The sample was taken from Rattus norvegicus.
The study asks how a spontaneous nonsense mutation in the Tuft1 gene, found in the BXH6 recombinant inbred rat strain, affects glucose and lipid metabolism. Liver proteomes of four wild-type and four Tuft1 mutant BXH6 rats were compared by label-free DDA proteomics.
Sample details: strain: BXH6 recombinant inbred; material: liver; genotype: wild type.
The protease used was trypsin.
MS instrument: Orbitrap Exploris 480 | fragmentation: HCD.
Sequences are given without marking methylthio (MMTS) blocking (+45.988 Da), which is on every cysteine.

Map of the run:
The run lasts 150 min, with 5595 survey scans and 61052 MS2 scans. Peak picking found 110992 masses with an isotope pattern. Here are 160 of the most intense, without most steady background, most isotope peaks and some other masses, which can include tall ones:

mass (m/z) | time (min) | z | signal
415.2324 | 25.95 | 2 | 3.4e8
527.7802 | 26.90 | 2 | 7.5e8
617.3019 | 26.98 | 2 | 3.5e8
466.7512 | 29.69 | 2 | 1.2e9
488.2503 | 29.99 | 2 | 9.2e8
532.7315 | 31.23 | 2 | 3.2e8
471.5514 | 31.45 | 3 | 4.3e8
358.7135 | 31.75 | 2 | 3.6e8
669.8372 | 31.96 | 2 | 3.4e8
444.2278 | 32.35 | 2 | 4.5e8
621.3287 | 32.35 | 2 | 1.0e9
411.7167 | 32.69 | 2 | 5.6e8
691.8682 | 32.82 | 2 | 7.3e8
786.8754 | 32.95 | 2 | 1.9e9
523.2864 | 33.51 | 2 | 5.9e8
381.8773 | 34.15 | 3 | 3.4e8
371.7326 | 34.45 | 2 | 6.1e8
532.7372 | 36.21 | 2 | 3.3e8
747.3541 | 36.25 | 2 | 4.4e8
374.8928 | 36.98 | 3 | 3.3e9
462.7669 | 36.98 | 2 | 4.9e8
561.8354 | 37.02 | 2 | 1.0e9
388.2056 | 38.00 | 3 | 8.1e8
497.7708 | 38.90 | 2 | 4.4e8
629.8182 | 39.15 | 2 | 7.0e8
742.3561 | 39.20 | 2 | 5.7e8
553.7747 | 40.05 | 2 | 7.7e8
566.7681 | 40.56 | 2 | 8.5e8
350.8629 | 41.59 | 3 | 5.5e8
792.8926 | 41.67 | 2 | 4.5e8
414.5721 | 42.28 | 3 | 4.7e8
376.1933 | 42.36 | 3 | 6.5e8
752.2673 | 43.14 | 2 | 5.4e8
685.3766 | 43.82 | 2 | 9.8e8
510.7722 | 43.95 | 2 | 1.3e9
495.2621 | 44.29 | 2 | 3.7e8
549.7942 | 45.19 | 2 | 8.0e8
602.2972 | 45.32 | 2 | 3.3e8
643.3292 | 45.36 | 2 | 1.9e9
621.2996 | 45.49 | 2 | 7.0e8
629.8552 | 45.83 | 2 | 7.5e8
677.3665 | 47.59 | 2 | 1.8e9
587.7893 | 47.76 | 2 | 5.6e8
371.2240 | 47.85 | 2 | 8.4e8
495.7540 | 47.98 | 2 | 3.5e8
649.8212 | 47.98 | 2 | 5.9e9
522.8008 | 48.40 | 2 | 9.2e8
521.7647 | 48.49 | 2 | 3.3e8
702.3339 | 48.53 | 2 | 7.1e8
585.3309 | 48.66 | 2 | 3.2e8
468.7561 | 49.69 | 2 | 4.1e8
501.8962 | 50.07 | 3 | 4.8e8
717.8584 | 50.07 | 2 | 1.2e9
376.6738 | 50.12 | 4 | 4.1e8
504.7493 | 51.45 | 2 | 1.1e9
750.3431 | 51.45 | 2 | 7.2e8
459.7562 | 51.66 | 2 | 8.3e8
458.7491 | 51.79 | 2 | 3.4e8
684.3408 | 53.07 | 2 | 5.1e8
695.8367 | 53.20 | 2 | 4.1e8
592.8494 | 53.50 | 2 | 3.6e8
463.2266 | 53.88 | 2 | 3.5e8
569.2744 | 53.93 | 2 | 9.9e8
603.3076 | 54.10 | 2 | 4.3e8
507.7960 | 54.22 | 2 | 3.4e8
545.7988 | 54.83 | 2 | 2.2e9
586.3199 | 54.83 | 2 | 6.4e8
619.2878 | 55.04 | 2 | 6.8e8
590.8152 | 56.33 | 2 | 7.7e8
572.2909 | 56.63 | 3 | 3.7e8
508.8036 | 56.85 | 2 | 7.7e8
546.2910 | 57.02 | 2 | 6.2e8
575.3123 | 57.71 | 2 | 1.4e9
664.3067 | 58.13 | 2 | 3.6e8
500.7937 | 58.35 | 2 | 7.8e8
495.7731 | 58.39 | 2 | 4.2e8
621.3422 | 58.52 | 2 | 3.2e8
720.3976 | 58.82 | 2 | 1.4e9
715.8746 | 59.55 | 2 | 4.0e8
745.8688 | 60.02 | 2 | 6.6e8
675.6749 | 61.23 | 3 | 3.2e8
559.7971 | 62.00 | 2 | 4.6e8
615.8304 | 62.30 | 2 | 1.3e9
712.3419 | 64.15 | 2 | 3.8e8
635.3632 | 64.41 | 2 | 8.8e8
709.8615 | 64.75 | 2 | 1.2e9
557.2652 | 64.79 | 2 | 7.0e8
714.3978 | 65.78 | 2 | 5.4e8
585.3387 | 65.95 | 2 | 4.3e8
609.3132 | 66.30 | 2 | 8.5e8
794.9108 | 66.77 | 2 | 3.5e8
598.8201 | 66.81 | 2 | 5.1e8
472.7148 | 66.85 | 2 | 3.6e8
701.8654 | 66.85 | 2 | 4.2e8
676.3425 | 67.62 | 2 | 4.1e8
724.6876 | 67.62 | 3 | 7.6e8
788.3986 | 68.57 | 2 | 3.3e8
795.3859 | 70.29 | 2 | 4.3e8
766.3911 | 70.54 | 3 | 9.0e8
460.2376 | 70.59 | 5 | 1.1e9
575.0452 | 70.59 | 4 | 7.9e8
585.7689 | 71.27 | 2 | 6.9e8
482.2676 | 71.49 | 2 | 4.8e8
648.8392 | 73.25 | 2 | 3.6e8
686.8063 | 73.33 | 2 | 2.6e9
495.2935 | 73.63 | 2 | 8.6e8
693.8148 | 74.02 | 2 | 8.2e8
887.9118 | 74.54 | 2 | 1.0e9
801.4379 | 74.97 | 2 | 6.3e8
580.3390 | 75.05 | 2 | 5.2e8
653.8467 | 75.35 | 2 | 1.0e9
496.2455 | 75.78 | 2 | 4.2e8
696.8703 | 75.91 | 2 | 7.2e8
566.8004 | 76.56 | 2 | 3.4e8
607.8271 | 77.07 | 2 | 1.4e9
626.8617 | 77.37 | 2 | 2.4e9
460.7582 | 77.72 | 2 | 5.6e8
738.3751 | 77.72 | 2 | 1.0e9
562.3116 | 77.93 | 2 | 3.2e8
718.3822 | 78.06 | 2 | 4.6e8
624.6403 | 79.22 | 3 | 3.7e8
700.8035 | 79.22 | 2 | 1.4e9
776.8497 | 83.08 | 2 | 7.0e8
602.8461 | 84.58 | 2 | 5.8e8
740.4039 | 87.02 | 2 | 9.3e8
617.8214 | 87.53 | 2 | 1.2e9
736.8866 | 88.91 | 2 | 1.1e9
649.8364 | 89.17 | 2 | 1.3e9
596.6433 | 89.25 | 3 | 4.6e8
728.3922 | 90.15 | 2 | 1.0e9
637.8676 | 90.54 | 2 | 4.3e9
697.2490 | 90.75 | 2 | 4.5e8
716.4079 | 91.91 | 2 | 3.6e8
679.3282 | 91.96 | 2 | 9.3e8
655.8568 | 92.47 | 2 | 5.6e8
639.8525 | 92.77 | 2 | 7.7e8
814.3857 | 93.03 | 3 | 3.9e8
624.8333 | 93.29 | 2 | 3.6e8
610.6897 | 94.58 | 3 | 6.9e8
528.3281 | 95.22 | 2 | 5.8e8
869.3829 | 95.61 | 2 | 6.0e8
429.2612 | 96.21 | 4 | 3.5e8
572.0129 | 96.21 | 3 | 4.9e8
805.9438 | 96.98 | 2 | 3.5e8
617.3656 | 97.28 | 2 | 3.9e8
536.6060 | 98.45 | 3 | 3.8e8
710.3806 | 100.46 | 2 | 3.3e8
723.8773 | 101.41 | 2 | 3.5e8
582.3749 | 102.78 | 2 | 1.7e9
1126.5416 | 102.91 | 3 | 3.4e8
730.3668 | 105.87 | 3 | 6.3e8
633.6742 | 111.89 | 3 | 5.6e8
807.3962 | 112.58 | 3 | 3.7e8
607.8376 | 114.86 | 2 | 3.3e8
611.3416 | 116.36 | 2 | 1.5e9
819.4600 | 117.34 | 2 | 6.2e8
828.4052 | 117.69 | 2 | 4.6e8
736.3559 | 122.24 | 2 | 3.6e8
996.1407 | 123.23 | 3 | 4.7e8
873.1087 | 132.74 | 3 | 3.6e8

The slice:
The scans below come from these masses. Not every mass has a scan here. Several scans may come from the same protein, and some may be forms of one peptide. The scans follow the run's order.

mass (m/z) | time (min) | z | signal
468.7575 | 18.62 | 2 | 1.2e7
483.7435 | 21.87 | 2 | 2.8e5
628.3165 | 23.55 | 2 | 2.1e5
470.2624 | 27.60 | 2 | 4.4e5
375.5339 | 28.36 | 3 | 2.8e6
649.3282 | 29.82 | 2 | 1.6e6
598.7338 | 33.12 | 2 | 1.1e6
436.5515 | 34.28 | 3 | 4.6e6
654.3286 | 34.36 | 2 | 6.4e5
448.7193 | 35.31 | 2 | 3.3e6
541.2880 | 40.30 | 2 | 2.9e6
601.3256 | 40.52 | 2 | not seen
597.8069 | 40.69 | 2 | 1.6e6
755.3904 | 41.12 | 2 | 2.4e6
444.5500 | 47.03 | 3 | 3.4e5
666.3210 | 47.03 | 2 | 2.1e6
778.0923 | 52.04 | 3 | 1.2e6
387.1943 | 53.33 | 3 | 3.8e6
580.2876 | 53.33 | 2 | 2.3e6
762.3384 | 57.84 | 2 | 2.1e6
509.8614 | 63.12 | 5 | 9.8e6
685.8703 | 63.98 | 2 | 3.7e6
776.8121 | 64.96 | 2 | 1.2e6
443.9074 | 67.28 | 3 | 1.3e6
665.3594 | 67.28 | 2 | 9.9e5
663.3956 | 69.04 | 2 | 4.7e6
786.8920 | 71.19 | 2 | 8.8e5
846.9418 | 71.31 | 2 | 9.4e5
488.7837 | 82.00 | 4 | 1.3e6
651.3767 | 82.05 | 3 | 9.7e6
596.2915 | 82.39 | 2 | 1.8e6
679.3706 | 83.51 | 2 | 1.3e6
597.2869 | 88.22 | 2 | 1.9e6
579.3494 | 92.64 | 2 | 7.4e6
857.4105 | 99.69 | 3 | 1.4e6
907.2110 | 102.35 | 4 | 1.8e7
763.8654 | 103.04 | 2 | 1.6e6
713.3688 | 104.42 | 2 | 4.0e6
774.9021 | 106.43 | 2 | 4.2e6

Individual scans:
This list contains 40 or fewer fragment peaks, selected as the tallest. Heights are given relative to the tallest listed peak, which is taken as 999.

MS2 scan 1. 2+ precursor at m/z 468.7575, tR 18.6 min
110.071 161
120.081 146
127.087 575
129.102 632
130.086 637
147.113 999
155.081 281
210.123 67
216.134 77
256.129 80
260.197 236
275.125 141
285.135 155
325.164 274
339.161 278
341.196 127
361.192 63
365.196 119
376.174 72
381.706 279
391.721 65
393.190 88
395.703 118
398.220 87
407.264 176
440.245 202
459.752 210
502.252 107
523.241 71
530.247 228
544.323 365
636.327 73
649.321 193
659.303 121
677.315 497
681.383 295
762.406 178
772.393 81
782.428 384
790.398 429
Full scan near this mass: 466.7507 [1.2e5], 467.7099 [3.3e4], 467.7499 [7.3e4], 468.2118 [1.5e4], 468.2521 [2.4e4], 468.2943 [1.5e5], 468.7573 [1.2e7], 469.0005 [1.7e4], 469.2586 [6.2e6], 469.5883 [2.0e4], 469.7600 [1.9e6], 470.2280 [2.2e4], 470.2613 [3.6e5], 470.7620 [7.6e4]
Peptide call: GPTHHFIK (confident, 99%)
Identified fragments: immonium H (110.07), immonium F (120.08), a2 (127.09), y1-H2O (129.10), y1-NH3 (130.09), y1 (147.11), b2 (155.08), b3 (256.13), y2 (260.20), internal HH (275.13), internal HF (285.14), b6++ (339.16), y5++ (341.20), a4 (365.20), internal THH (376.17), y6++ (391.72), b4 (393.19), b7++ (395.70), internal HFI (398.22), y3 (407.26), y7++ (440.25), prec-H2O++ (459.75), a5 (502.25), internal THHF (523.24), b5 (530.25), y4 (544.32), a6 (649.32), b6-H2O (659.30), b6 (677.32), y5 (681.38), a7 (762.41), b7-H2O (772.39), y6 (782.43), b7 (790.40)

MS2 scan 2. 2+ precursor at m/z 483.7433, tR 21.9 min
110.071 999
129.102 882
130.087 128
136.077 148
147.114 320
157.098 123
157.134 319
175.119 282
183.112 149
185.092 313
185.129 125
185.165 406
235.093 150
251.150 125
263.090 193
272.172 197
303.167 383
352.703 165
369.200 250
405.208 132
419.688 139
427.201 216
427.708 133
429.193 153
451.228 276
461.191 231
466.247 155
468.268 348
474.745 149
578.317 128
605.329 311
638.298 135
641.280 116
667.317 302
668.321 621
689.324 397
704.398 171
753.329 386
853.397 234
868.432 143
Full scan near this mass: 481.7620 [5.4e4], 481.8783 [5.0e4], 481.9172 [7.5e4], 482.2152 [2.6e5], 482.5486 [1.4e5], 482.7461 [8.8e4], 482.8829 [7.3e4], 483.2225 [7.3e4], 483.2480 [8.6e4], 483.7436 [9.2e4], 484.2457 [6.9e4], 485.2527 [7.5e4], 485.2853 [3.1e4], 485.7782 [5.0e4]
Peptide call: ICVHVHGR (confident, 99%)
Identified fragments: immonium H (110.07), y1 (175.12), a2 (235.09), b2 (263.09), y5++ (303.17), y6++ (352.70), y3 (369.20), y7++ (427.20), y4 (468.27), y5 (605.33), y6 (704.40), y7 (853.40)

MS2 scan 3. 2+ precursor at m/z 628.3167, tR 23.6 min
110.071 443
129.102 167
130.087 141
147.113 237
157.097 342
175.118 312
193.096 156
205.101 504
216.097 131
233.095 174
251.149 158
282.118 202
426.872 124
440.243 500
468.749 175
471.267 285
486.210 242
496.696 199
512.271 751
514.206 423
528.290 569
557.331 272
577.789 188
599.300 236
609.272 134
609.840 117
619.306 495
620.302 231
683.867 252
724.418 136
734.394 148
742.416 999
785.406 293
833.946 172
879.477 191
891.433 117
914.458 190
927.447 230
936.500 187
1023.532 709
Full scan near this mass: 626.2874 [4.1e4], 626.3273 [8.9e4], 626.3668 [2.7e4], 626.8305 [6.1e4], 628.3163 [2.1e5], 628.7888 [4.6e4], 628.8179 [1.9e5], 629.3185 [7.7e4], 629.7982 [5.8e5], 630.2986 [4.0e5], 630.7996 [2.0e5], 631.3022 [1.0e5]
Peptide call: TMSGHLTGPQAR (confident, 99%)
Identified fragments: immonium H (110.07), y1 (175.12), a2 (205.10), b2 (233.10), internal HL (251.15), internal SGH (282.12), y8++ (440.24), y9++ (468.75), y4 (471.27), a5 (486.21), y10++ (512.27), b5 (514.21), y5 (528.29), y11++ (577.79), prec-H2O++ (619.31), y7 (742.42), y8 (879.48), y9 (936.50), y10 (1023.53)

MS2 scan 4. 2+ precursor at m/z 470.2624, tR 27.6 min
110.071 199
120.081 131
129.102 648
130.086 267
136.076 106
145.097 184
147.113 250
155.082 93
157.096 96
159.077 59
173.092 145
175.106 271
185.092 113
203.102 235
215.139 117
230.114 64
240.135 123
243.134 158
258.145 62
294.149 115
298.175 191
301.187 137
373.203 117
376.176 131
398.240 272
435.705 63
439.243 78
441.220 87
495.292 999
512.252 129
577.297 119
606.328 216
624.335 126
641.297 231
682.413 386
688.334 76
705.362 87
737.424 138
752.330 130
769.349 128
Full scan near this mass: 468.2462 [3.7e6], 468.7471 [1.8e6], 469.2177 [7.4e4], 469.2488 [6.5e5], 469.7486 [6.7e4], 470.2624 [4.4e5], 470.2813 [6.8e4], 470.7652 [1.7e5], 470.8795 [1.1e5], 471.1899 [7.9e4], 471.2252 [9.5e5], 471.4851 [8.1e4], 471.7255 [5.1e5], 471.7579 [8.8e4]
Peptide call: TTIEPPPGK (confident, 99%)
Identified fragments: y1-H2O (129.10), y1-NH3 (130.09), y1 (147.11), internal PG (155.08), a2 (175.11), b2-H2O (185.09), b2 (203.10), internal TI (215.14), internal IE (243.13), b3-H2O (298.18), y3 (301.19), y4 (398.24), y5 (495.29), y6-H2O (606.33), y6 (624.34), y7 (737.42)

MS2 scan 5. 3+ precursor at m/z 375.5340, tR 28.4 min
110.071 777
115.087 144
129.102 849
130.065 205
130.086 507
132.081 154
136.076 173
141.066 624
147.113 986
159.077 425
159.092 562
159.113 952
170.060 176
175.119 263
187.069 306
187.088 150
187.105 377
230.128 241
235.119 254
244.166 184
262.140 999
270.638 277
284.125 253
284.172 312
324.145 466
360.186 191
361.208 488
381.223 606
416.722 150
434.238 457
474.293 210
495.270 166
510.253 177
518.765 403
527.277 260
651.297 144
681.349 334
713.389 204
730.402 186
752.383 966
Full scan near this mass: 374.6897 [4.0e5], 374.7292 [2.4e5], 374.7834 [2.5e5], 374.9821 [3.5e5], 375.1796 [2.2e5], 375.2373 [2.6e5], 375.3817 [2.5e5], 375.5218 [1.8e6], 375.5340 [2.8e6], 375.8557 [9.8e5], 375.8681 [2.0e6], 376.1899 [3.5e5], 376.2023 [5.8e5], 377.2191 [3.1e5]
Peptide call: AWHQQLVDK (confident, 99%)
Identified fragments: immonium H (110.07), y1-H2O (129.10), y1-NH3 (130.09), y1 (147.11), immonium W (159.09), a2 (230.13), y2 (262.14), internal WH (324.15), y3 (361.21), y7++ (434.24), y4 (474.29), y8-NH3++ (518.77), y8++ (527.28), b5 (651.30), y6-NH3 (713.39)

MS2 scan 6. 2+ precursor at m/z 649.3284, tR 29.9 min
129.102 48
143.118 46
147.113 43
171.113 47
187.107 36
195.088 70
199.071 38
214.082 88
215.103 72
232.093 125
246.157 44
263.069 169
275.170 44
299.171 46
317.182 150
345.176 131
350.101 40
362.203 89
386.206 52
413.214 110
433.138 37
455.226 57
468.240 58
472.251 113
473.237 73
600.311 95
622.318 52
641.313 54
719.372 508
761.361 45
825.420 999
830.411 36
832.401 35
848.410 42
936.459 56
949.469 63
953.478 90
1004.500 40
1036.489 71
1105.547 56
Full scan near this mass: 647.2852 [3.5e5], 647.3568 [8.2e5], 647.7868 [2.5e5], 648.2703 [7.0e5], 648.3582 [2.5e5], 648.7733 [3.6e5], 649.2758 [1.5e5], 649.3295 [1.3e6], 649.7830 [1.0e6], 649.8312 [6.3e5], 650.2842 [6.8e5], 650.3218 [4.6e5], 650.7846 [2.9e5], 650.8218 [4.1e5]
Peptide call: SSGLQPQGAPEAR (confident, 99%)
Identified fragments: internal GL-CO (143.12), internal GL (171.11), b3-H2O (214.08), b3 (232.09), y2 (246.16), internal GLQ (299.17), a4 (317.18), b4 (345.18), internal SGLQ (386.21), y8++ (413.21), b5-H2O (455.23), y9-H2O++ (468.24), y4 (472.25), b5 (473.24), y6 (600.31), y8 (825.42), y9-NH3 (936.46), y9 (953.48)
Likely interfering peptide: M(+15.99)DSTEPPYSQK/2 at m/z 649.78, with y1 (147.11), b2 (263.07), y2 (275.17), b3 (350.10), y3 (362.20), y5 (622.32), y6 (719.37), y7 (848.41), y9 (1036.49)

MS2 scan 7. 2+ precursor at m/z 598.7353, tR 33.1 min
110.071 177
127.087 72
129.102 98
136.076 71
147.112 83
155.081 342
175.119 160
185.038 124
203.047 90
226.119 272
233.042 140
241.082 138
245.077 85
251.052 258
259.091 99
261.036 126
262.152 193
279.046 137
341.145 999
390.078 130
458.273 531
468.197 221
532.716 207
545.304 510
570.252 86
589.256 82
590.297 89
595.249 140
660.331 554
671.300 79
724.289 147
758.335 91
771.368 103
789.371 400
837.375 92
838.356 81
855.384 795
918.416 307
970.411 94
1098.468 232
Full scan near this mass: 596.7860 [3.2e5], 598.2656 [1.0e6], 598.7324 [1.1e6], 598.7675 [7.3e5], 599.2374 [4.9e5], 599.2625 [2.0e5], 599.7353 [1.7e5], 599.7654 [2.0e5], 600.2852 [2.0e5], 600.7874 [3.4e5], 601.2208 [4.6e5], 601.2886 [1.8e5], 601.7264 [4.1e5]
Peptide call: ECEEDSPVSR (confident, 99%)
Identified fragments: y1 (175.12), a2 (251.05), b2-H2O (261.04), y2 (262.15), b2 (279.05), b3-H2O (390.08), y4 (458.27), y5 (545.30), y6 (660.33), y7-H2O (771.37), y7 (789.37), y8 (918.42)

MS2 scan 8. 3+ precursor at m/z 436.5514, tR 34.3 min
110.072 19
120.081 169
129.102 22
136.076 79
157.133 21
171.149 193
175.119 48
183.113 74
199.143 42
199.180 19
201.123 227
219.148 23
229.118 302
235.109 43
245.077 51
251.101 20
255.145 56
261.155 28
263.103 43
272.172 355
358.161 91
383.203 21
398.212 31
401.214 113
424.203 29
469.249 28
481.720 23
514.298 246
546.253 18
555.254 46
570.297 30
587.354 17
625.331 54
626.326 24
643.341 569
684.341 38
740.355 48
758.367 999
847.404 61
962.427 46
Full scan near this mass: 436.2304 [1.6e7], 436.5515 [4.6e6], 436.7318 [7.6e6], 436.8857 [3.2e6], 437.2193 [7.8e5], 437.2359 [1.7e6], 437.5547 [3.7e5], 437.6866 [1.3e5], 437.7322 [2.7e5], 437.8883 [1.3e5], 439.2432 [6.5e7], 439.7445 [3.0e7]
Peptide call: VVFDYNTAHNK (confident, 99%)
Identified fragments: immonium H (110.07), immonium F (120.08), y1-H2O (129.10), immonium Y (136.08), a2 (171.15), b2 (199.14), y2 (261.16), y3 (398.21), y7++ (424.20), y4 (469.25), y8++ (481.72), y9-H2O++ (546.25), y9++ (555.25), y5 (570.30), y6 (684.34), y7 (847.40), y8 (962.43)
Likely interfering peptide: IDELEPR/2 at m/z 436.23, with y1 (175.12), b2 (229.12), y2 (272.17), b3 (358.16), y3 (401.21), y4 (514.30), y5 (643.34), y6 (758.37)

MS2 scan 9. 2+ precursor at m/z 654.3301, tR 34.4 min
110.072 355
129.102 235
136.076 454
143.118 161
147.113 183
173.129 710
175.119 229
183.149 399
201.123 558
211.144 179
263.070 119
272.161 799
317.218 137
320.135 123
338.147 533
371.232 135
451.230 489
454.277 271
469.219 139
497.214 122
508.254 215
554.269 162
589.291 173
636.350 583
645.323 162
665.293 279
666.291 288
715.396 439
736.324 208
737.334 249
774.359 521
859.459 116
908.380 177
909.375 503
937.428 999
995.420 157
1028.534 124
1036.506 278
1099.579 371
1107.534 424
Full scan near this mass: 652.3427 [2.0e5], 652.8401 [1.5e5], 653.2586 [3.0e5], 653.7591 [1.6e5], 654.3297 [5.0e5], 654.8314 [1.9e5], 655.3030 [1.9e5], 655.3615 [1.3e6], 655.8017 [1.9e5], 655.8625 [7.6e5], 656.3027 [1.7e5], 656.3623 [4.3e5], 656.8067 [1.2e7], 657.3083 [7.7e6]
Peptide call: SIAVYGQYGGHR (confident, 99%)
Identified fragments: immonium H (110.07), immonium Y (136.08), a2 (173.13), y1 (175.12), b2 (201.12), b3 (272.16), b4 (371.23), y8++ (469.22), y10++ (554.27), y5 (589.29), prec-H2O++ (645.32), y7 (774.36), y8 (937.43), y9 (1036.51), y10 (1107.53)

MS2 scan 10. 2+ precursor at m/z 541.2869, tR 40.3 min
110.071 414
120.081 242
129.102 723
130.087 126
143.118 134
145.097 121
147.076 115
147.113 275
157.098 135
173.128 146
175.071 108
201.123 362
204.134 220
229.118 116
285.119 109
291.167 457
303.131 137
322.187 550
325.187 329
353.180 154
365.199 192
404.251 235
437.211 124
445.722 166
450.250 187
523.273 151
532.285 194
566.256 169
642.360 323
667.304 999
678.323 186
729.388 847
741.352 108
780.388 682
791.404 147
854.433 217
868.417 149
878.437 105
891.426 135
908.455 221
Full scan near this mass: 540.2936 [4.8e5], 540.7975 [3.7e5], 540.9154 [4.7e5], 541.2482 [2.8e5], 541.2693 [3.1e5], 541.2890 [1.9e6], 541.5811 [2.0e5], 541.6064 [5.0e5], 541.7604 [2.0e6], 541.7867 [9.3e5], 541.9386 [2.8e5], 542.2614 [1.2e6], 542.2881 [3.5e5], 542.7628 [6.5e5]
Peptide call: (-17.03)-QAGLSTHLSGK (confident, 99%)
Identified fragments: immonium H (110.07), y1-H2O (129.10), y1-NH3 (130.09), y1 (147.11), y2 (204.13), y3 (291.17), a4 (325.19), b4 (353.18), y7++ (365.20), y4 (404.25), y9++ (450.25), prec-H2O++ (532.29), y6 (642.36), b7 (678.32), y7 (729.39), b8 (791.40), b9 (878.44)

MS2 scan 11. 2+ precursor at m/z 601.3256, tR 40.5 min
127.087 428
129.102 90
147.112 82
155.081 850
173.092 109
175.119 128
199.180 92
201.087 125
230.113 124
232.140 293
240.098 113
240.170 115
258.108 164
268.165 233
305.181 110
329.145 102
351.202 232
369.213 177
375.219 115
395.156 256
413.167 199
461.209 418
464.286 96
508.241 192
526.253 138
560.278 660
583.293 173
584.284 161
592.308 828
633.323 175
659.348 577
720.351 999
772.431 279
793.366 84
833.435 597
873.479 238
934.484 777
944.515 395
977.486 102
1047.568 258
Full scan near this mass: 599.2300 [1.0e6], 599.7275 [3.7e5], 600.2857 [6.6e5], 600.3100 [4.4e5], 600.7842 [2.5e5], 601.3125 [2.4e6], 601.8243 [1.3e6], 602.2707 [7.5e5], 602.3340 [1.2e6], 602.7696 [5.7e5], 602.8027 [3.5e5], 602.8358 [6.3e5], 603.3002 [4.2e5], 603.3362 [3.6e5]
Peptide call: GPLTISAQESAK (confident, 99%)
Identified fragments: a2 (127.09), y1-H2O (129.10), y1 (147.11), b2 (155.08), internal QE-CO (230.11), internal QE-H2O (240.10), a3 (240.17), internal QE (258.11), b3 (268.17), y3 (305.18), internal AQE (329.15), b4-H2O (351.20), b4 (369.21), b5-H2O (464.29), y6 (633.32), y7 (720.35), y8 (833.44), y9 (934.48), y10 (1047.57)

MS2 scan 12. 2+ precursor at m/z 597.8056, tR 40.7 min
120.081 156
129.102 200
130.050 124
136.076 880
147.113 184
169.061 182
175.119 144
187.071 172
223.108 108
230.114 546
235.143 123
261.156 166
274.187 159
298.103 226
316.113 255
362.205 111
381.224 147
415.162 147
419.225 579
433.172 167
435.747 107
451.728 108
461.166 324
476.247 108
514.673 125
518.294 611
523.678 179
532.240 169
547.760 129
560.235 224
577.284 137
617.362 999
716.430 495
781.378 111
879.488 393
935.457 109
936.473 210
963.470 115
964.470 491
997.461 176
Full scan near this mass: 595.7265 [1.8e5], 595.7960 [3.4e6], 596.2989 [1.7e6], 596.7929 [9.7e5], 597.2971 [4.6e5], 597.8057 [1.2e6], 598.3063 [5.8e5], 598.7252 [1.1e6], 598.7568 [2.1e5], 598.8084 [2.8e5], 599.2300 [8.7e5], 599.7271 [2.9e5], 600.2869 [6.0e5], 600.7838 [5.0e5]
Peptide call: EGEYVVVGTNK (confident, 99%)
Identified fragments: y1-H2O (129.10), immonium Y (136.08), y1 (147.11), b2-H2O (169.06), b2 (187.07), y2 (261.16), b3-H2O (298.10), b3 (316.11), y3 (362.21), y4 (419.23), b4-H2O (461.17), y5 (518.29), b5-H2O (560.24), y6 (617.36), y7 (716.43), y8 (879.49)

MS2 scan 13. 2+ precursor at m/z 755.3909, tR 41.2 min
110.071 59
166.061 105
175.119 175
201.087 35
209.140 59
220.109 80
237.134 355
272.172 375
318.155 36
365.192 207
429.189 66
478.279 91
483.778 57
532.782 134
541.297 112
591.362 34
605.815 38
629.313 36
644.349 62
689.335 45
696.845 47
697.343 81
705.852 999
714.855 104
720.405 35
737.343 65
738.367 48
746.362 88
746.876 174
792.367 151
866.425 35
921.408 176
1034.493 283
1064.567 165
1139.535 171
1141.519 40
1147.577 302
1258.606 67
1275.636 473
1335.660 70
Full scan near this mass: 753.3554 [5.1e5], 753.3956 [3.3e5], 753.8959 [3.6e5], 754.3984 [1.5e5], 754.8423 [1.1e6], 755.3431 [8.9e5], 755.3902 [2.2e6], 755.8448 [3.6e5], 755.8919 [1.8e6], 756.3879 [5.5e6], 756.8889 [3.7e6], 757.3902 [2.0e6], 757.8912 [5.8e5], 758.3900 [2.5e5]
Peptide call: WGGQPPSRPFPQR (probable, 90%)
Identified fragments: y1 (175.12), b4 (429.19), y9-NH3++ (532.78), y9++ (541.30), y5 (644.35), prec-NH3++ (746.88), b8 (866.43), y9-NH3 (1064.57), b12 (1335.66)

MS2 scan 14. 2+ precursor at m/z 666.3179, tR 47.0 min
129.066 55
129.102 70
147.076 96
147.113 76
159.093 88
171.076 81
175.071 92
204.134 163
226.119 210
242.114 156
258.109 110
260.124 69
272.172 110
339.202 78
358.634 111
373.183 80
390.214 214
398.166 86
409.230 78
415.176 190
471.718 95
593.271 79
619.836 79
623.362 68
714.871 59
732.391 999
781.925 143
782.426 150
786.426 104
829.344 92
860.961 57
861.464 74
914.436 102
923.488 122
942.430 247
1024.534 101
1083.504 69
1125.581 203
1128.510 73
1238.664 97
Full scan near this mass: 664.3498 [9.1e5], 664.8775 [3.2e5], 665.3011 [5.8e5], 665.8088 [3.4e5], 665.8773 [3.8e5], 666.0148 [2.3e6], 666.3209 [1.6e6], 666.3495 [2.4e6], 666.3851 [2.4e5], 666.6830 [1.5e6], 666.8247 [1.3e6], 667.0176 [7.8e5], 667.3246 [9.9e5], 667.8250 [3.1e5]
Peptide call: RTDGHCLIWGK (probable, 90%)
Identified fragments: y1-H2O (129.10), y1 (147.11), immonium W (159.09), y2 (204.13), b6++ (358.63), b3 (373.18), y3 (390.21), b7++ (415.18), b8++ (471.72), b10++ (593.27), b7 (829.34), a8 (914.44), b8 (942.43), b9 (1128.51)

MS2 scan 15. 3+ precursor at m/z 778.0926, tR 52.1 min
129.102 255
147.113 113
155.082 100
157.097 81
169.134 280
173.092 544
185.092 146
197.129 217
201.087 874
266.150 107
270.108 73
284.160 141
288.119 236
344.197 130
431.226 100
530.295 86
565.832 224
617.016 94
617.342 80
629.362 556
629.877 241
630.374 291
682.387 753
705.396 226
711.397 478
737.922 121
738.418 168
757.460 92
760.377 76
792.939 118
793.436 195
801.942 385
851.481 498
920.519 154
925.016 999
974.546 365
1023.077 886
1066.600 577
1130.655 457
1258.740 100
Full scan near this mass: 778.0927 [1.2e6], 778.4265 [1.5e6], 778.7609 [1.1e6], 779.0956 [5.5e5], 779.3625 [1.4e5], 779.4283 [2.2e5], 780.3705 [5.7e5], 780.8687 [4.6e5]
Peptide call: AESPVFVQTDKPIYKPGQTVK (confident, 99%)
Identified fragments: y1-H2O (129.10), y1 (147.11), internal PG (155.08), internal SP-CO (157.10), internal PV-CO (169.13), a2 (173.09), internal SP (185.09), internal PV (197.13), b2 (201.09), internal SPV-H2O (266.15), b3-H2O (270.11), internal SPV (284.16), b3 (288.12), internal PVF (344.20), internal SPVF (431.23), y10++ (565.83), y6 (629.36), y11++ (629.88), y11++ isotope (630.37), y18+++ (682.39), y19+++ (711.40), y13++ (737.92), y13++ isotope (738.42), y7 (757.46), y14-H2O++ (792.94), y14-NH3++ (793.44), y14++ (801.94), y15++ (851.48), y8 (920.52), y16++ (925.02), y17++ (974.55), y18++ (1023.08), y19++ (1066.60), y10 (1130.66), y11 (1258.74)

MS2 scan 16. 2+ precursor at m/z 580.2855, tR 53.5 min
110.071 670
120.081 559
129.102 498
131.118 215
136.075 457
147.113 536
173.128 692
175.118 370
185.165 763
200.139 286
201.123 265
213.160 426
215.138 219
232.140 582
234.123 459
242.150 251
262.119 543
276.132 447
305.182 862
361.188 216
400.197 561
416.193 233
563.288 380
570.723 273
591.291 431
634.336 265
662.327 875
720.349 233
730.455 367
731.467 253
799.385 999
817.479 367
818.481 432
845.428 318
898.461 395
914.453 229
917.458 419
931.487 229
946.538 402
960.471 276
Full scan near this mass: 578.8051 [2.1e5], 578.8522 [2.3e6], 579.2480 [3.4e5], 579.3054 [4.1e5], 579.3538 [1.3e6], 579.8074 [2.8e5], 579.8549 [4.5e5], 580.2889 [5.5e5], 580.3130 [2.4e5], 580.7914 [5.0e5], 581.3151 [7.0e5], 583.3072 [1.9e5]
Peptide call: NFVHALMDGR (confident, 99%)
Identified fragments: immonium H (110.07), immonium F (120.08), y1 (175.12), y2 (232.14), a2 (234.12), b2 (262.12), b3 (361.19), y7++ (400.20), y5 (591.29), y6 (662.33), y7 (799.39), y8 (898.46)

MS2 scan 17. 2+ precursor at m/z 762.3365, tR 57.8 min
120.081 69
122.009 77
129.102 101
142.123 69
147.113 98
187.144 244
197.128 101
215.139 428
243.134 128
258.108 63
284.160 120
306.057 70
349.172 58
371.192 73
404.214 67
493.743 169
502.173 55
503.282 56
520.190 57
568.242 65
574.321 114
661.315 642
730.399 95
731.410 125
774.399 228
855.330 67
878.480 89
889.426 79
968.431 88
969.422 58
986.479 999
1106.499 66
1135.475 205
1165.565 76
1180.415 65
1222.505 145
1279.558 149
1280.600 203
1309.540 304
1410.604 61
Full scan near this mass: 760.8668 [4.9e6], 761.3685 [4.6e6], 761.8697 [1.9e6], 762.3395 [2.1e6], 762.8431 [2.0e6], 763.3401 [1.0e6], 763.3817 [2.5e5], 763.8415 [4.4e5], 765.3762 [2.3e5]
Peptide call: LTSSCPDLPSQSDK (confident, 99%)
Identified fragments: y1-H2O (129.10), y1 (147.11), a2 (187.14), b2-H2O (197.13), b2 (215.14), b3-H2O (284.16), y3 (349.17), b4-H2O (371.19), y9++ (493.74), b5-H2O (520.19), y10++ (568.24), y6 (661.32), y7 (774.40), y8 (889.43), y9 (986.48), y10 (1135.48), y11 (1222.51), y12 (1309.54)

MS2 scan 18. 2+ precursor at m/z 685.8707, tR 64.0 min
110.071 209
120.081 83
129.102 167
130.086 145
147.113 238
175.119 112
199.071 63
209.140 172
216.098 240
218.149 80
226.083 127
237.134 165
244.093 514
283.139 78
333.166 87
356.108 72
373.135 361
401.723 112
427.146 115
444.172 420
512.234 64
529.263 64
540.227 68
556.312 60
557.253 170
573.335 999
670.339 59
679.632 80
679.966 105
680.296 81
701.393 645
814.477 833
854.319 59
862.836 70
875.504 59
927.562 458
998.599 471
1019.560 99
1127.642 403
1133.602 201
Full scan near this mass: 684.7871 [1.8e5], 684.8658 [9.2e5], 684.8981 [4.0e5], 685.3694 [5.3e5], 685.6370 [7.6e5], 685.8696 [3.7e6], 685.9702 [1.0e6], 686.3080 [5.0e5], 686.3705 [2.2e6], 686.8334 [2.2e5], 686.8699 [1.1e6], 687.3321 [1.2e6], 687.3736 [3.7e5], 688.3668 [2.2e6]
Peptide call: NEEALLQPSLTR (confident, 99%)
Identified fragments: y1 (175.12), a2 (216.10), b2-H2O (226.08), b2 (244.09), b3-NH3 (356.11), b3 (373.14), b4-NH3 (427.15), b4 (444.17), a5 (529.26), b5-NH3 (540.23), y5-NH3 (556.31), b5 (557.25), y5 (573.34), b6 (670.34), y6 (701.39), y7 (814.48), y8 (927.56), y9 (998.60), y10 (1127.64)

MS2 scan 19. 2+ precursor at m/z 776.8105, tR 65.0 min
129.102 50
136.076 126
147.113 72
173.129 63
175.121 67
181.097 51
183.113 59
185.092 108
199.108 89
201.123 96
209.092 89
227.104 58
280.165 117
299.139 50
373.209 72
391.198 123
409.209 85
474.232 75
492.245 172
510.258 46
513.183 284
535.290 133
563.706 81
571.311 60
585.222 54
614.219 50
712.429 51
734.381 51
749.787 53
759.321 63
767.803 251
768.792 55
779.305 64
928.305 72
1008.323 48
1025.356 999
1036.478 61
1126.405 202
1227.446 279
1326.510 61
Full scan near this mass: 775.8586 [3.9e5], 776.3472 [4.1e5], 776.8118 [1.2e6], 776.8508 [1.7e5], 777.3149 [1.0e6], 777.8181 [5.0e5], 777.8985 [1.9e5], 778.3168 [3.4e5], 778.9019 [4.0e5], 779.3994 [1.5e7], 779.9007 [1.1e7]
Peptide call: EPVTTPCGHNFCR (confident, 99%)
Identified fragments: internal VT-CO (173.13), y1 (175.12), internal VT-H2O (183.11), a2 (199.11), internal VT (201.12), b2-H2O (209.09), b2 (227.10), b4-H2O (409.21), b5-H2O (510.26), y8++ (513.18), y9++ (563.71), y4 (585.22), y10++ (614.22), prec-H2O++ (767.80), y6 (779.31), y7 (928.31), y8-NH3 (1008.32), y8 (1025.36), y9 (1126.41), y10 (1227.45), y11 (1326.51)

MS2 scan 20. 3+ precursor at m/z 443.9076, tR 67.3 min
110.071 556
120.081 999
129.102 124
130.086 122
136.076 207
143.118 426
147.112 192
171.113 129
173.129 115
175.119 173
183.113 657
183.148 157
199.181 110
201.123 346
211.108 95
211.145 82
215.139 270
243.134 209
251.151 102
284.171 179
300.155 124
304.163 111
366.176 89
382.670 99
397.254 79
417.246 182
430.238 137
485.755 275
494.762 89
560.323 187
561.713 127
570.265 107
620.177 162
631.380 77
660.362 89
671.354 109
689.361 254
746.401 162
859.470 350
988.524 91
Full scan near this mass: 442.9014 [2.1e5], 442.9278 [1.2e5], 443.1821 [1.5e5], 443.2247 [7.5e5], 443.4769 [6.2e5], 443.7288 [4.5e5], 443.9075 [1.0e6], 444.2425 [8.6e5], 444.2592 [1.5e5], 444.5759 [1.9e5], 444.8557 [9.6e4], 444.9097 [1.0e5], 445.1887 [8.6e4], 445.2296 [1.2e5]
Peptide call: EVLEGLEYLHK (confident, 99%)
Identified fragments: immonium H (110.07), y1-H2O (129.10), y1-NH3 (130.09), immonium Y (136.08), internal GL-CO (143.12), y1 (147.11), internal GL (171.11), a2 (201.12), b2-H2O (211.11), internal LE-CO (215.14), internal LE (243.13), internal LH (251.15), y2 (284.17), internal LEG (300.16), y3 (397.25), y7++ (430.24), y8-H2O++ (485.76), y8++ (494.76), y4 (560.32), y5-H2O (671.35), y5 (689.36), y7 (859.47), y8 (988.52)

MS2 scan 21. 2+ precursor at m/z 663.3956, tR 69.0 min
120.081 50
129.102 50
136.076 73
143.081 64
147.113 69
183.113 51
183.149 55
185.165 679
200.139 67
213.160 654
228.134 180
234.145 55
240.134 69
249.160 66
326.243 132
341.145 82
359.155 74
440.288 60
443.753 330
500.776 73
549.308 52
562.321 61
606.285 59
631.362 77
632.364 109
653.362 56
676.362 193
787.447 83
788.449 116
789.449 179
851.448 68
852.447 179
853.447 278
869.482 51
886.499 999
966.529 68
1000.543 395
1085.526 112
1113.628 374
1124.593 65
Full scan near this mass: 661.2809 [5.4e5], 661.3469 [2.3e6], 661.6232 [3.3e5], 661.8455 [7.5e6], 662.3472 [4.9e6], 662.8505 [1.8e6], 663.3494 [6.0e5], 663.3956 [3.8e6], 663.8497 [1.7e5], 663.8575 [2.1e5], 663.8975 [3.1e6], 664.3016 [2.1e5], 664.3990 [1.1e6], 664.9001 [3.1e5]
Peptide call: VILNPINTNLSK (confident, 99%)
Identified fragments: y1-H2O (129.10), y1 (147.11), a2 (185.17), internal LN-CO (200.14), b2 (213.16), internal LN (228.13), y2 (234.15), b3 (326.24), b4 (440.29), y8++ (443.75), y9++ (500.78), y5 (562.32), internal PINTNL (653.36), y6 (676.36), y7 (789.45), y8 (886.50), y9 (1000.54), y10 (1113.63)

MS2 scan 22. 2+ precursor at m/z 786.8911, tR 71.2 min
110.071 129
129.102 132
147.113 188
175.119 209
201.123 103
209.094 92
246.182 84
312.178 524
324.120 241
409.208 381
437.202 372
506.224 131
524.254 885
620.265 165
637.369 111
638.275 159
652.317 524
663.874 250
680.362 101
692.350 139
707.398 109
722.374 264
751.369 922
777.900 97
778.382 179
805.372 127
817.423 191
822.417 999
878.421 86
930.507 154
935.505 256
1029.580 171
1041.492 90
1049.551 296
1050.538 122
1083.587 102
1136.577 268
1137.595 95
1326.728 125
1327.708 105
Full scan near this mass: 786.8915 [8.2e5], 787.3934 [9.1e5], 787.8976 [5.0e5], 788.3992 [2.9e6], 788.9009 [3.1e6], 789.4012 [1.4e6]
Peptide call: (-17.03)-QPDLSNIAVQPDHR (confident, 99%)
Identified fragments: immonium H (110.07), y1 (175.12), internal LS (201.12), b2 (209.09), y2 (312.18), b3 (324.12), a4 (409.21), b4 (437.20), b5-H2O (506.22), y4 (524.25), b6-H2O (620.27), b6 (638.28), y5 (652.32), y13-H2O++ (722.37), b7 (751.37), prec-H2O++ (777.90), prec-NH3++ (778.38), b8-NH3 (805.37), y7 (822.42), y8 (935.51), y9 (1049.55), y10 (1136.58)

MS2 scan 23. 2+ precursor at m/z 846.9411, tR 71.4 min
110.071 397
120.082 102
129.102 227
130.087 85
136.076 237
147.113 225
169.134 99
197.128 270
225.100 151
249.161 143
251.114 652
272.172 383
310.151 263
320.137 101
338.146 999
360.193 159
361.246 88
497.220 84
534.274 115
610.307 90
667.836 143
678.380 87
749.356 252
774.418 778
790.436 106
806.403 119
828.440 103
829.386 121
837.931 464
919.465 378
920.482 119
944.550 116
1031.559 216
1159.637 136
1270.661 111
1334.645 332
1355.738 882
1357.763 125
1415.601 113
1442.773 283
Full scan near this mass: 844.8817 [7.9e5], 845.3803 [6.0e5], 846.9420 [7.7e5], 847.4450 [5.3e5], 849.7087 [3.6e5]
Peptide call: (+42.01)-AHSPVQSGLPGMQTLK (confident, 99%)
Identified fragments: immonium H (110.07), y1-H2O (129.10), y1-NH3 (130.09), y1 (147.11), internal PV-CO (169.13), internal PV (197.13), internal HS (225.10), b2 (251.11), a3 (310.15), b3-H2O (320.14), b3 (338.15), y3 (361.25), b5 (534.27), y13++ (678.38), b7 (749.36), y7 (774.42), prec-H2O++ (837.93), b9 (919.47), y10 (1031.56), y13 (1355.74), y14 (1442.77)

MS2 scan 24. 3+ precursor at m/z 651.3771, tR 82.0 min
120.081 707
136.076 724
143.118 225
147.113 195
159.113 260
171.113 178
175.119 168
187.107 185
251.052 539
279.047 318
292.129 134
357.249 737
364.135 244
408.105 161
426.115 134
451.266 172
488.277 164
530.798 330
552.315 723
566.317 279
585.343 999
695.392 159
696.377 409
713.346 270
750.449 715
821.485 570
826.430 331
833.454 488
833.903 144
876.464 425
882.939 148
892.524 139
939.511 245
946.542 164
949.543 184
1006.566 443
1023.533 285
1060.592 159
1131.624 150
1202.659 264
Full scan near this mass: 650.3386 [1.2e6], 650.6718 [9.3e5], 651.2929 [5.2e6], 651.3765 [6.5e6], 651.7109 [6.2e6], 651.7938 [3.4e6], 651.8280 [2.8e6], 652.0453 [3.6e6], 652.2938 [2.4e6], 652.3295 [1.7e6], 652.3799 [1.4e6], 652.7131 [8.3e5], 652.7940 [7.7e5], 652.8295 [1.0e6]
Peptide call: VALQHNLGLGGAAVVTLYR (confident, 99%)
Identified fragments: immonium Y (136.08), a2 (143.12), b2 (171.11), y1 (175.12), y3 (451.27), b11++ (530.80), y4 (552.32), b12++ (566.32), y6 (750.45), y7 (821.49), b8 (833.45), y8 (892.52), b9 (946.54), y9 (949.54), y10 (1006.57), b11 (1060.59), b12 (1131.62), b13 (1202.66)
Likely interfering peptide: ECFYQPMPLK/2 at m/z 651.29, with y1 (147.11), b2 (279.05), y3 (357.25), b3 (426.12), y5 (585.34), y7 (876.46), y8 (1023.53)

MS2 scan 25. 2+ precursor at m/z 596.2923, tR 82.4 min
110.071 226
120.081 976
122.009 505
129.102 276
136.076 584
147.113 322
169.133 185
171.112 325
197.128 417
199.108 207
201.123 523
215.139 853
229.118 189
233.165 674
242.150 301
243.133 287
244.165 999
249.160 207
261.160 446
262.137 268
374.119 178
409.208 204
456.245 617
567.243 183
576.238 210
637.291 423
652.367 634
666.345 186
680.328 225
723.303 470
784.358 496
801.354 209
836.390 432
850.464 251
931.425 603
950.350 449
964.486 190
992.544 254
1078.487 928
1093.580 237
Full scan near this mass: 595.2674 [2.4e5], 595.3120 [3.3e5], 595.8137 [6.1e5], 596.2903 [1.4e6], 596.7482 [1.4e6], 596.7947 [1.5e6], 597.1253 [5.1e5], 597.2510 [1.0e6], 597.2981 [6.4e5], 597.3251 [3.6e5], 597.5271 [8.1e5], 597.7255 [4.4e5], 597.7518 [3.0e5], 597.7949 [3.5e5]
Peptide call: FLFFSSSSNR (probable, 90%)
Identified fragments: immonium F (120.08), a2 (233.17), b2 (261.16), y6 (637.29), y7 (784.36), y8 (931.43)

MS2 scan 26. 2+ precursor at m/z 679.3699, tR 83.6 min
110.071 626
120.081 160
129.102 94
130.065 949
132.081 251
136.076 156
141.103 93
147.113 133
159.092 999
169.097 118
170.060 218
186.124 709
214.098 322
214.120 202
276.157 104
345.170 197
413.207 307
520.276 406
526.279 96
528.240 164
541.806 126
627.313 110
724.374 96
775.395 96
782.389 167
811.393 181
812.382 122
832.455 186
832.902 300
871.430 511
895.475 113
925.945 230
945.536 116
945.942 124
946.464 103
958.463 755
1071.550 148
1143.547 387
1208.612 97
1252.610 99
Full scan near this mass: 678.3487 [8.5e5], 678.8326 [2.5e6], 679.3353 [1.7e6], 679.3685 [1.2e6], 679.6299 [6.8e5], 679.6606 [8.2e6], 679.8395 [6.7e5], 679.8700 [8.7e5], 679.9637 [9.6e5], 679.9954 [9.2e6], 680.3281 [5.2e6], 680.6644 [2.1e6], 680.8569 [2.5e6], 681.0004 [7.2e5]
Peptide call: GAFHIWIGLTDK (probable, 90%)
Identified fragments: immonium H (110.07), immonium F (120.08), y1-H2O (129.10), y1 (147.11), immonium W (159.09), y3-H2O (345.17), b5 (526.28), y9++ (541.81), y7 (832.46), y8 (945.54)
Likely interfering peptide: WWDNLNHLSPFVDHEK/3 at m/z 679.66, with y2 (276.16), y4 (528.24), y5 (627.31), y7 (871.43), y8 (958.46), y9 (1071.55), y10 (1208.61)

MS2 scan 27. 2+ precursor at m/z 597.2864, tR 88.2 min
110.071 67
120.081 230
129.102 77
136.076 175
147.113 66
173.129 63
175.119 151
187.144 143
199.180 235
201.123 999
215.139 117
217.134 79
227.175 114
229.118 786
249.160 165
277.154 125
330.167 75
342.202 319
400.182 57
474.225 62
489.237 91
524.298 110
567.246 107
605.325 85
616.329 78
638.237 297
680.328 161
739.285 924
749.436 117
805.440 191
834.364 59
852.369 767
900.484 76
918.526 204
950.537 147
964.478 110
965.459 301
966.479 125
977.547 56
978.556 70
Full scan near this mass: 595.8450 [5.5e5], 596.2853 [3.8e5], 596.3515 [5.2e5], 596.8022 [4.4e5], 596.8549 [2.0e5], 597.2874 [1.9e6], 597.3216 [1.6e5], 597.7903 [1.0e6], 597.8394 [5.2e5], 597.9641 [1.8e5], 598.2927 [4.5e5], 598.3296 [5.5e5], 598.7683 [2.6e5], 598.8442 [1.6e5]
Peptide call: DLLLTCAQDR (confident, 99%)
Identified fragments: y1 (175.12), internal LT-CO (187.14), internal LL-CO (199.18), a2 (201.12), internal LT (215.14), internal LL (227.18), b2 (229.12), b3 (342.20), y8-H2O++ (474.23), y4 (489.24), y5 (638.24), y6 (739.29), y7-H2O (834.36), y7 (852.37), y8 (965.46)

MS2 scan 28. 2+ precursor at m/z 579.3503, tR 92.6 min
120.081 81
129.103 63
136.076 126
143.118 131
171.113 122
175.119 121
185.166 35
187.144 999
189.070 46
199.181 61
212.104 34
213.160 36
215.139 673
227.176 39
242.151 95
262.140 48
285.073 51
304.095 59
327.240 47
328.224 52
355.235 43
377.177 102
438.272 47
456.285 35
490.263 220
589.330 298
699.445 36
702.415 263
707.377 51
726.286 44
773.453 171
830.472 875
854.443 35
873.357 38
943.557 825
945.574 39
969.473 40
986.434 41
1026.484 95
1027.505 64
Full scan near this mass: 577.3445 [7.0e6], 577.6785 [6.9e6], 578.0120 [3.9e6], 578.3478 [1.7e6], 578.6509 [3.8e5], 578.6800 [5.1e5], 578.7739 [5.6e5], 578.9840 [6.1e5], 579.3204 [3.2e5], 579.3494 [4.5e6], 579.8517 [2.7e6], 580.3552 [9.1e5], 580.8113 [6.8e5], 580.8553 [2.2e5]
Peptide call: TLLGALVLSDR (confident, 99%)
Identified fragments: internal LG-CO (143.12), internal LG (171.11), y1 (175.12), internal LV-CO (185.17), a2 (187.14), internal LL-CO (199.18), internal LV (213.16), b2 (215.14), internal LL (227.18), internal LGA (242.15), b3 (328.22), internal LLGA (355.24), y3 (377.18), b5-H2O (438.27), b5 (456.29), y4 (490.26), y5 (589.33), y6 (702.42), y7 (773.45), y8 (830.47), y9 (943.56)

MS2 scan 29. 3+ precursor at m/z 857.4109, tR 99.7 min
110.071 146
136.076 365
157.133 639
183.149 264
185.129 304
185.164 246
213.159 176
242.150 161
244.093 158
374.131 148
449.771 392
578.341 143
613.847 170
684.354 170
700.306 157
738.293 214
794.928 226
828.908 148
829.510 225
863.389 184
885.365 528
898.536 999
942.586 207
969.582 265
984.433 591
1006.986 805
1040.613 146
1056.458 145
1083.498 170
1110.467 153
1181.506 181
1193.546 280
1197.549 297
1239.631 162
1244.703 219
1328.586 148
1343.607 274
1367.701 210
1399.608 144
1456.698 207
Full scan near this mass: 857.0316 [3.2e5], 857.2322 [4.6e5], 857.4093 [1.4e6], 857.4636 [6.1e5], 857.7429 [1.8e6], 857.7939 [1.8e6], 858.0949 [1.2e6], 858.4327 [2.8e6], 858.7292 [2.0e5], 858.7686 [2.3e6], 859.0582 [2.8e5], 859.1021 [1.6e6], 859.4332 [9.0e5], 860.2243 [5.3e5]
Peptide call: ALGSNDPMQSILSSLEQQHEEEK (probable, 90%)
Identified fragments: immonium H (110.07), a2 (157.13), b2 (185.13), b3 (242.15), internal GSND (374.13), y14++ (828.91), y17++ (1006.99), y8 (1056.46), y21++ (1193.55), y11 (1343.61), y12 (1456.70)

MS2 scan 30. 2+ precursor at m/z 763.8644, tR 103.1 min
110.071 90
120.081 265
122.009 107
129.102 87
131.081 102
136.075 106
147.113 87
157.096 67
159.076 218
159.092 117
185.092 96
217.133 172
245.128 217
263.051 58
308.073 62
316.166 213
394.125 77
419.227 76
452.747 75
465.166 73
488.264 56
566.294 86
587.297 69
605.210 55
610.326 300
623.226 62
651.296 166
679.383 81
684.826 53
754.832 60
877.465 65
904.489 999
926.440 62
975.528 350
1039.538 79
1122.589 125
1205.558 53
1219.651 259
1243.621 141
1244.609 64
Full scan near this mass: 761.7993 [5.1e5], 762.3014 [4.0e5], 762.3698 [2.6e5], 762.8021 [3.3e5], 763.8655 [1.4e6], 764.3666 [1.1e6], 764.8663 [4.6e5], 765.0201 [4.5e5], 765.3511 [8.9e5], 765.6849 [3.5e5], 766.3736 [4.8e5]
Peptide call: SACPFAPQLFGSAGK (confident, 99%)
Identified fragments: immonium F (120.08), y1-H2O (129.10), a2 (131.08), y1 (147.11), b2 (159.08), internal PF-CO (217.13), internal PF (245.13), b3 (308.07), internal PFA (316.17), internal CPF (394.13), y5 (419.23), y9++ (452.75), y10++ (488.26), y6 (566.29), y12++ (610.33), b6 (623.23), y7 (679.38), y13++ (684.83), y9 (904.49), y10 (975.53), y11 (1122.59), y12 (1219.65)

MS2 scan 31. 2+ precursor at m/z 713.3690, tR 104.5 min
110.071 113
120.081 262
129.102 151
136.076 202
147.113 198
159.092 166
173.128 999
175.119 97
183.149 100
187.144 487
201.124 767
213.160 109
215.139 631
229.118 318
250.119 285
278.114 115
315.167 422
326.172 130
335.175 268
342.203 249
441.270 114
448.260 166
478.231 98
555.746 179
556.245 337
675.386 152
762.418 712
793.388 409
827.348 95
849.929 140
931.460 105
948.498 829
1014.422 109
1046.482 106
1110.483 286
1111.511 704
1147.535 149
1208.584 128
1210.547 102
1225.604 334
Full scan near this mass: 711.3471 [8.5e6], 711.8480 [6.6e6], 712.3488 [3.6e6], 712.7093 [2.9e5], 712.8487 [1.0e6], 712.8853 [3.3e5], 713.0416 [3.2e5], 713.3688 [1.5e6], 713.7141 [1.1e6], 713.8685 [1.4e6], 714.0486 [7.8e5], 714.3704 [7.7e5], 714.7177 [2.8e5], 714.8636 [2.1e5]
Peptide call: SLNYWSNLLGMK (confident, 99%)
Identified fragments: y1-H2O (129.10), immonium Y (136.08), y1 (147.11), immonium W (159.09), a2 (173.13), b2 (201.12), internal NY-CO (250.12), internal NY (278.11), b3 (315.17), y3 (335.18), y4 (448.26), b4 (478.23), y6 (675.39), y7 (762.42), y8 (948.50), y10-NH3 (1208.58), y10 (1225.60)

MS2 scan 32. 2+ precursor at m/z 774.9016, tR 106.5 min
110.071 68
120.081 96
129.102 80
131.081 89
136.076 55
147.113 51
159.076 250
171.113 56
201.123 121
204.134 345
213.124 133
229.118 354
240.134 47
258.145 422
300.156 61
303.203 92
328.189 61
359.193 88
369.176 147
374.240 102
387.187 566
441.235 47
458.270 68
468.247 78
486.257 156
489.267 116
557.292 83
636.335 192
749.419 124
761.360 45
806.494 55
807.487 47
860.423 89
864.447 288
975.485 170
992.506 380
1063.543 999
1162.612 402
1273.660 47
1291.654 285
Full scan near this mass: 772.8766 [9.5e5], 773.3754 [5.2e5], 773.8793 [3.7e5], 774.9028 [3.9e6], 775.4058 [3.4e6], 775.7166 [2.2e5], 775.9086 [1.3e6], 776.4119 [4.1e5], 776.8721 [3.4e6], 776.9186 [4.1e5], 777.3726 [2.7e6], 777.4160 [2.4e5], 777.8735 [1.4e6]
Peptide call: SAVEVAQDIFDAVGK (confident, 99%)
Identified fragments: immonium F (120.08), y1-H2O (129.10), a2 (131.08), y1 (147.11), b2 (159.08), internal AV (171.11), internal VE-CO (201.12), y2 (204.13), internal VE (229.12), b3-H2O (240.13), b3 (258.15), internal AVE (300.16), y3 (303.20), internal VEV (328.19), a4 (359.19), b4-H2O (369.18), y4 (374.24), b4 (387.19), b5-H2O (468.25), b5 (486.26), y5 (489.27), b6 (557.29), y6 (636.34), y7 (749.42), y8 (864.45), y9-NH3 (975.49), y9 (992.51), y10 (1063.54), y11 (1162.61), y12 (1291.65)

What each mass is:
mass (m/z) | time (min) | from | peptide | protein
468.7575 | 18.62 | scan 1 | GPTHHFIK | A1m
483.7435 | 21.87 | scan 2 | ICVHVHGR | Kif13b
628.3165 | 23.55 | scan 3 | TMSGHLTGPQAR | Itsn1
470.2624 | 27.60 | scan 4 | TTIEPPPGK | Eml4
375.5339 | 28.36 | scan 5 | AWHQQLVDK | Tymp
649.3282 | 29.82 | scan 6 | SSGLQPQGAPEAR | Kif13b
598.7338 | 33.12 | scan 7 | ECEEDSPVSR | Kif13b
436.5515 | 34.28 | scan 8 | VVFDYNTAHNK | Trim25
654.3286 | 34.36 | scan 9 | SIAVYGQYGGHR | Complement component C7 (A0ABK0M8W6)
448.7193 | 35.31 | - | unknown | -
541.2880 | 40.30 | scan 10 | (-17.03)-QAGLSTHLSGK | Tgfbi
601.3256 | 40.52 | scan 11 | GPLTISAQESAK | Itsn1
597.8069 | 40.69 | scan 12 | EGEYVVVGTNK | Kif13b
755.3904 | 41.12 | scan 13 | WGGQPPSRPFPQR | Asgr2
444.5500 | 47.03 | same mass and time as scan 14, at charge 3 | RTDGHCLIWGK | Dhcr7
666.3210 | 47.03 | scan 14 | RTDGHCLIWGK | Dhcr7
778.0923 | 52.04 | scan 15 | AESPVFVQTDKPIYKPGQTVK | A1m
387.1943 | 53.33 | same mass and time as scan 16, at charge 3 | NFVHALMDGR | Tymp
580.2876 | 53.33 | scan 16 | NFVHALMDGR | Tymp
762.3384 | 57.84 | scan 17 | LTSSCPDLPSQSDK | Stx17
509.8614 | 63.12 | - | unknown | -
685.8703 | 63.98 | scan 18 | NEEALLQPSLTR | Stx17
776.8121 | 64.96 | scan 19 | EPVTTPCGHNFCR | Trim25
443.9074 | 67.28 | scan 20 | EVLEGLEYLHK | Oxsr1
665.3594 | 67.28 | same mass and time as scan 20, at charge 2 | EVLEGLEYLHK | Oxsr1
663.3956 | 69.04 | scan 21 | VILNPINTNLSK | Kif13b
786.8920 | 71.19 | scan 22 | (-17.03)-QPDLSNIAVQPDHR | Mgat1
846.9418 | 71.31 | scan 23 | (+42.01)-AHSPVQSGLPGMQTLK | Stk24
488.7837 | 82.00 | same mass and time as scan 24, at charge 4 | VALQHNLGLGGAAVVTLYR | Scp2
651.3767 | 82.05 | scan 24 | VALQHNLGLGGAAVVTLYR | Scp2
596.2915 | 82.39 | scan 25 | FLFFSSSSNR | Complement component C7 (A0ABK0M8W6)
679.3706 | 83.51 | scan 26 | GAFHIWIGLTDK | Asgr2
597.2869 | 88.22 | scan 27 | DLLLTCAQDR | Eml4
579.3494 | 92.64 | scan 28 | TLLGALVLSDR | Tymp
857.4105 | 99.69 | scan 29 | ALGSNDPMQSILSSLEQQHEEEK | Kif13b
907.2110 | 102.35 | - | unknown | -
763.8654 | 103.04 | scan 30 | SACPFAPQLFGSAGK | Scp2
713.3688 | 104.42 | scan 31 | SLNYWSNLLGMK | Glod4
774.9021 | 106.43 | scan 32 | SAVEVAQDIFDAVGK | Dhrs7b

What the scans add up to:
- Scans 1 and 15: 2 peptides of Alpha-1-macroglobulin (A1m, Q63041). These scans cover residues 107-114 and 123-143 of its 1500 residues.
- Scans 2, 6, 7, 12, 21 and 29: 6 peptides of Kinesin family member 13B (Kif13b, A0ABK0LK29). These scans cover residues 109-120, 674-696, 846-855, 1344-1351, 1793-1803 and 1868-1880 of its 1917 residues.
- Scans 3 and 11: 2 peptides of Intersectin-1 (Itsn1, Q9WVE9). These scans cover residues 235-246 and 727-738 of its 1713 residues.
- Scans 4 and 27: 2 peptides of Echinoderm microtubule-associated protein-like 4 (Eml4, A0A0G2K2Z0). These scans cover residues 496-504 and 616-625 of its 979 residues.
- Scans 5, 16 and 28: 3 peptides of Thymidine phosphorylase (Tymp, Q5FVR2). These scans cover residues 49-58, 100-108 and 447-457 of its 476 residues.
- Scans 8 and 19: 2 peptides of E3 ubiquitin/ISG15 ligase TRIM25 (Trim25, Q6P7B3). These scans cover residues 22-34 and 473-483 of its 643 residues.
- Scans 9 and 25: 2 peptides of Complement component C7 (C7, A0ABK0M8W6). These scans cover residues 30-41 and 202-211 of its 824 residues.
- Scans 13 and 26: 2 peptides of Asialoglycoprotein receptor 2 (Asgr2, P08290). These scans cover residues 40-52 and 222-233 of its 301 residues.
- Scans 17 and 18: 2 peptides of Syntaxin-17 (Stx17, Q9Z158). These scans cover residues 122-133 and 285-298 of its 301 residues.
- Scans 24 and 30: 2 peptides of Sterol carrier protein 2 (Scp2, P11915). These scans cover residues 154-168 and 386-404 of its 547 residues.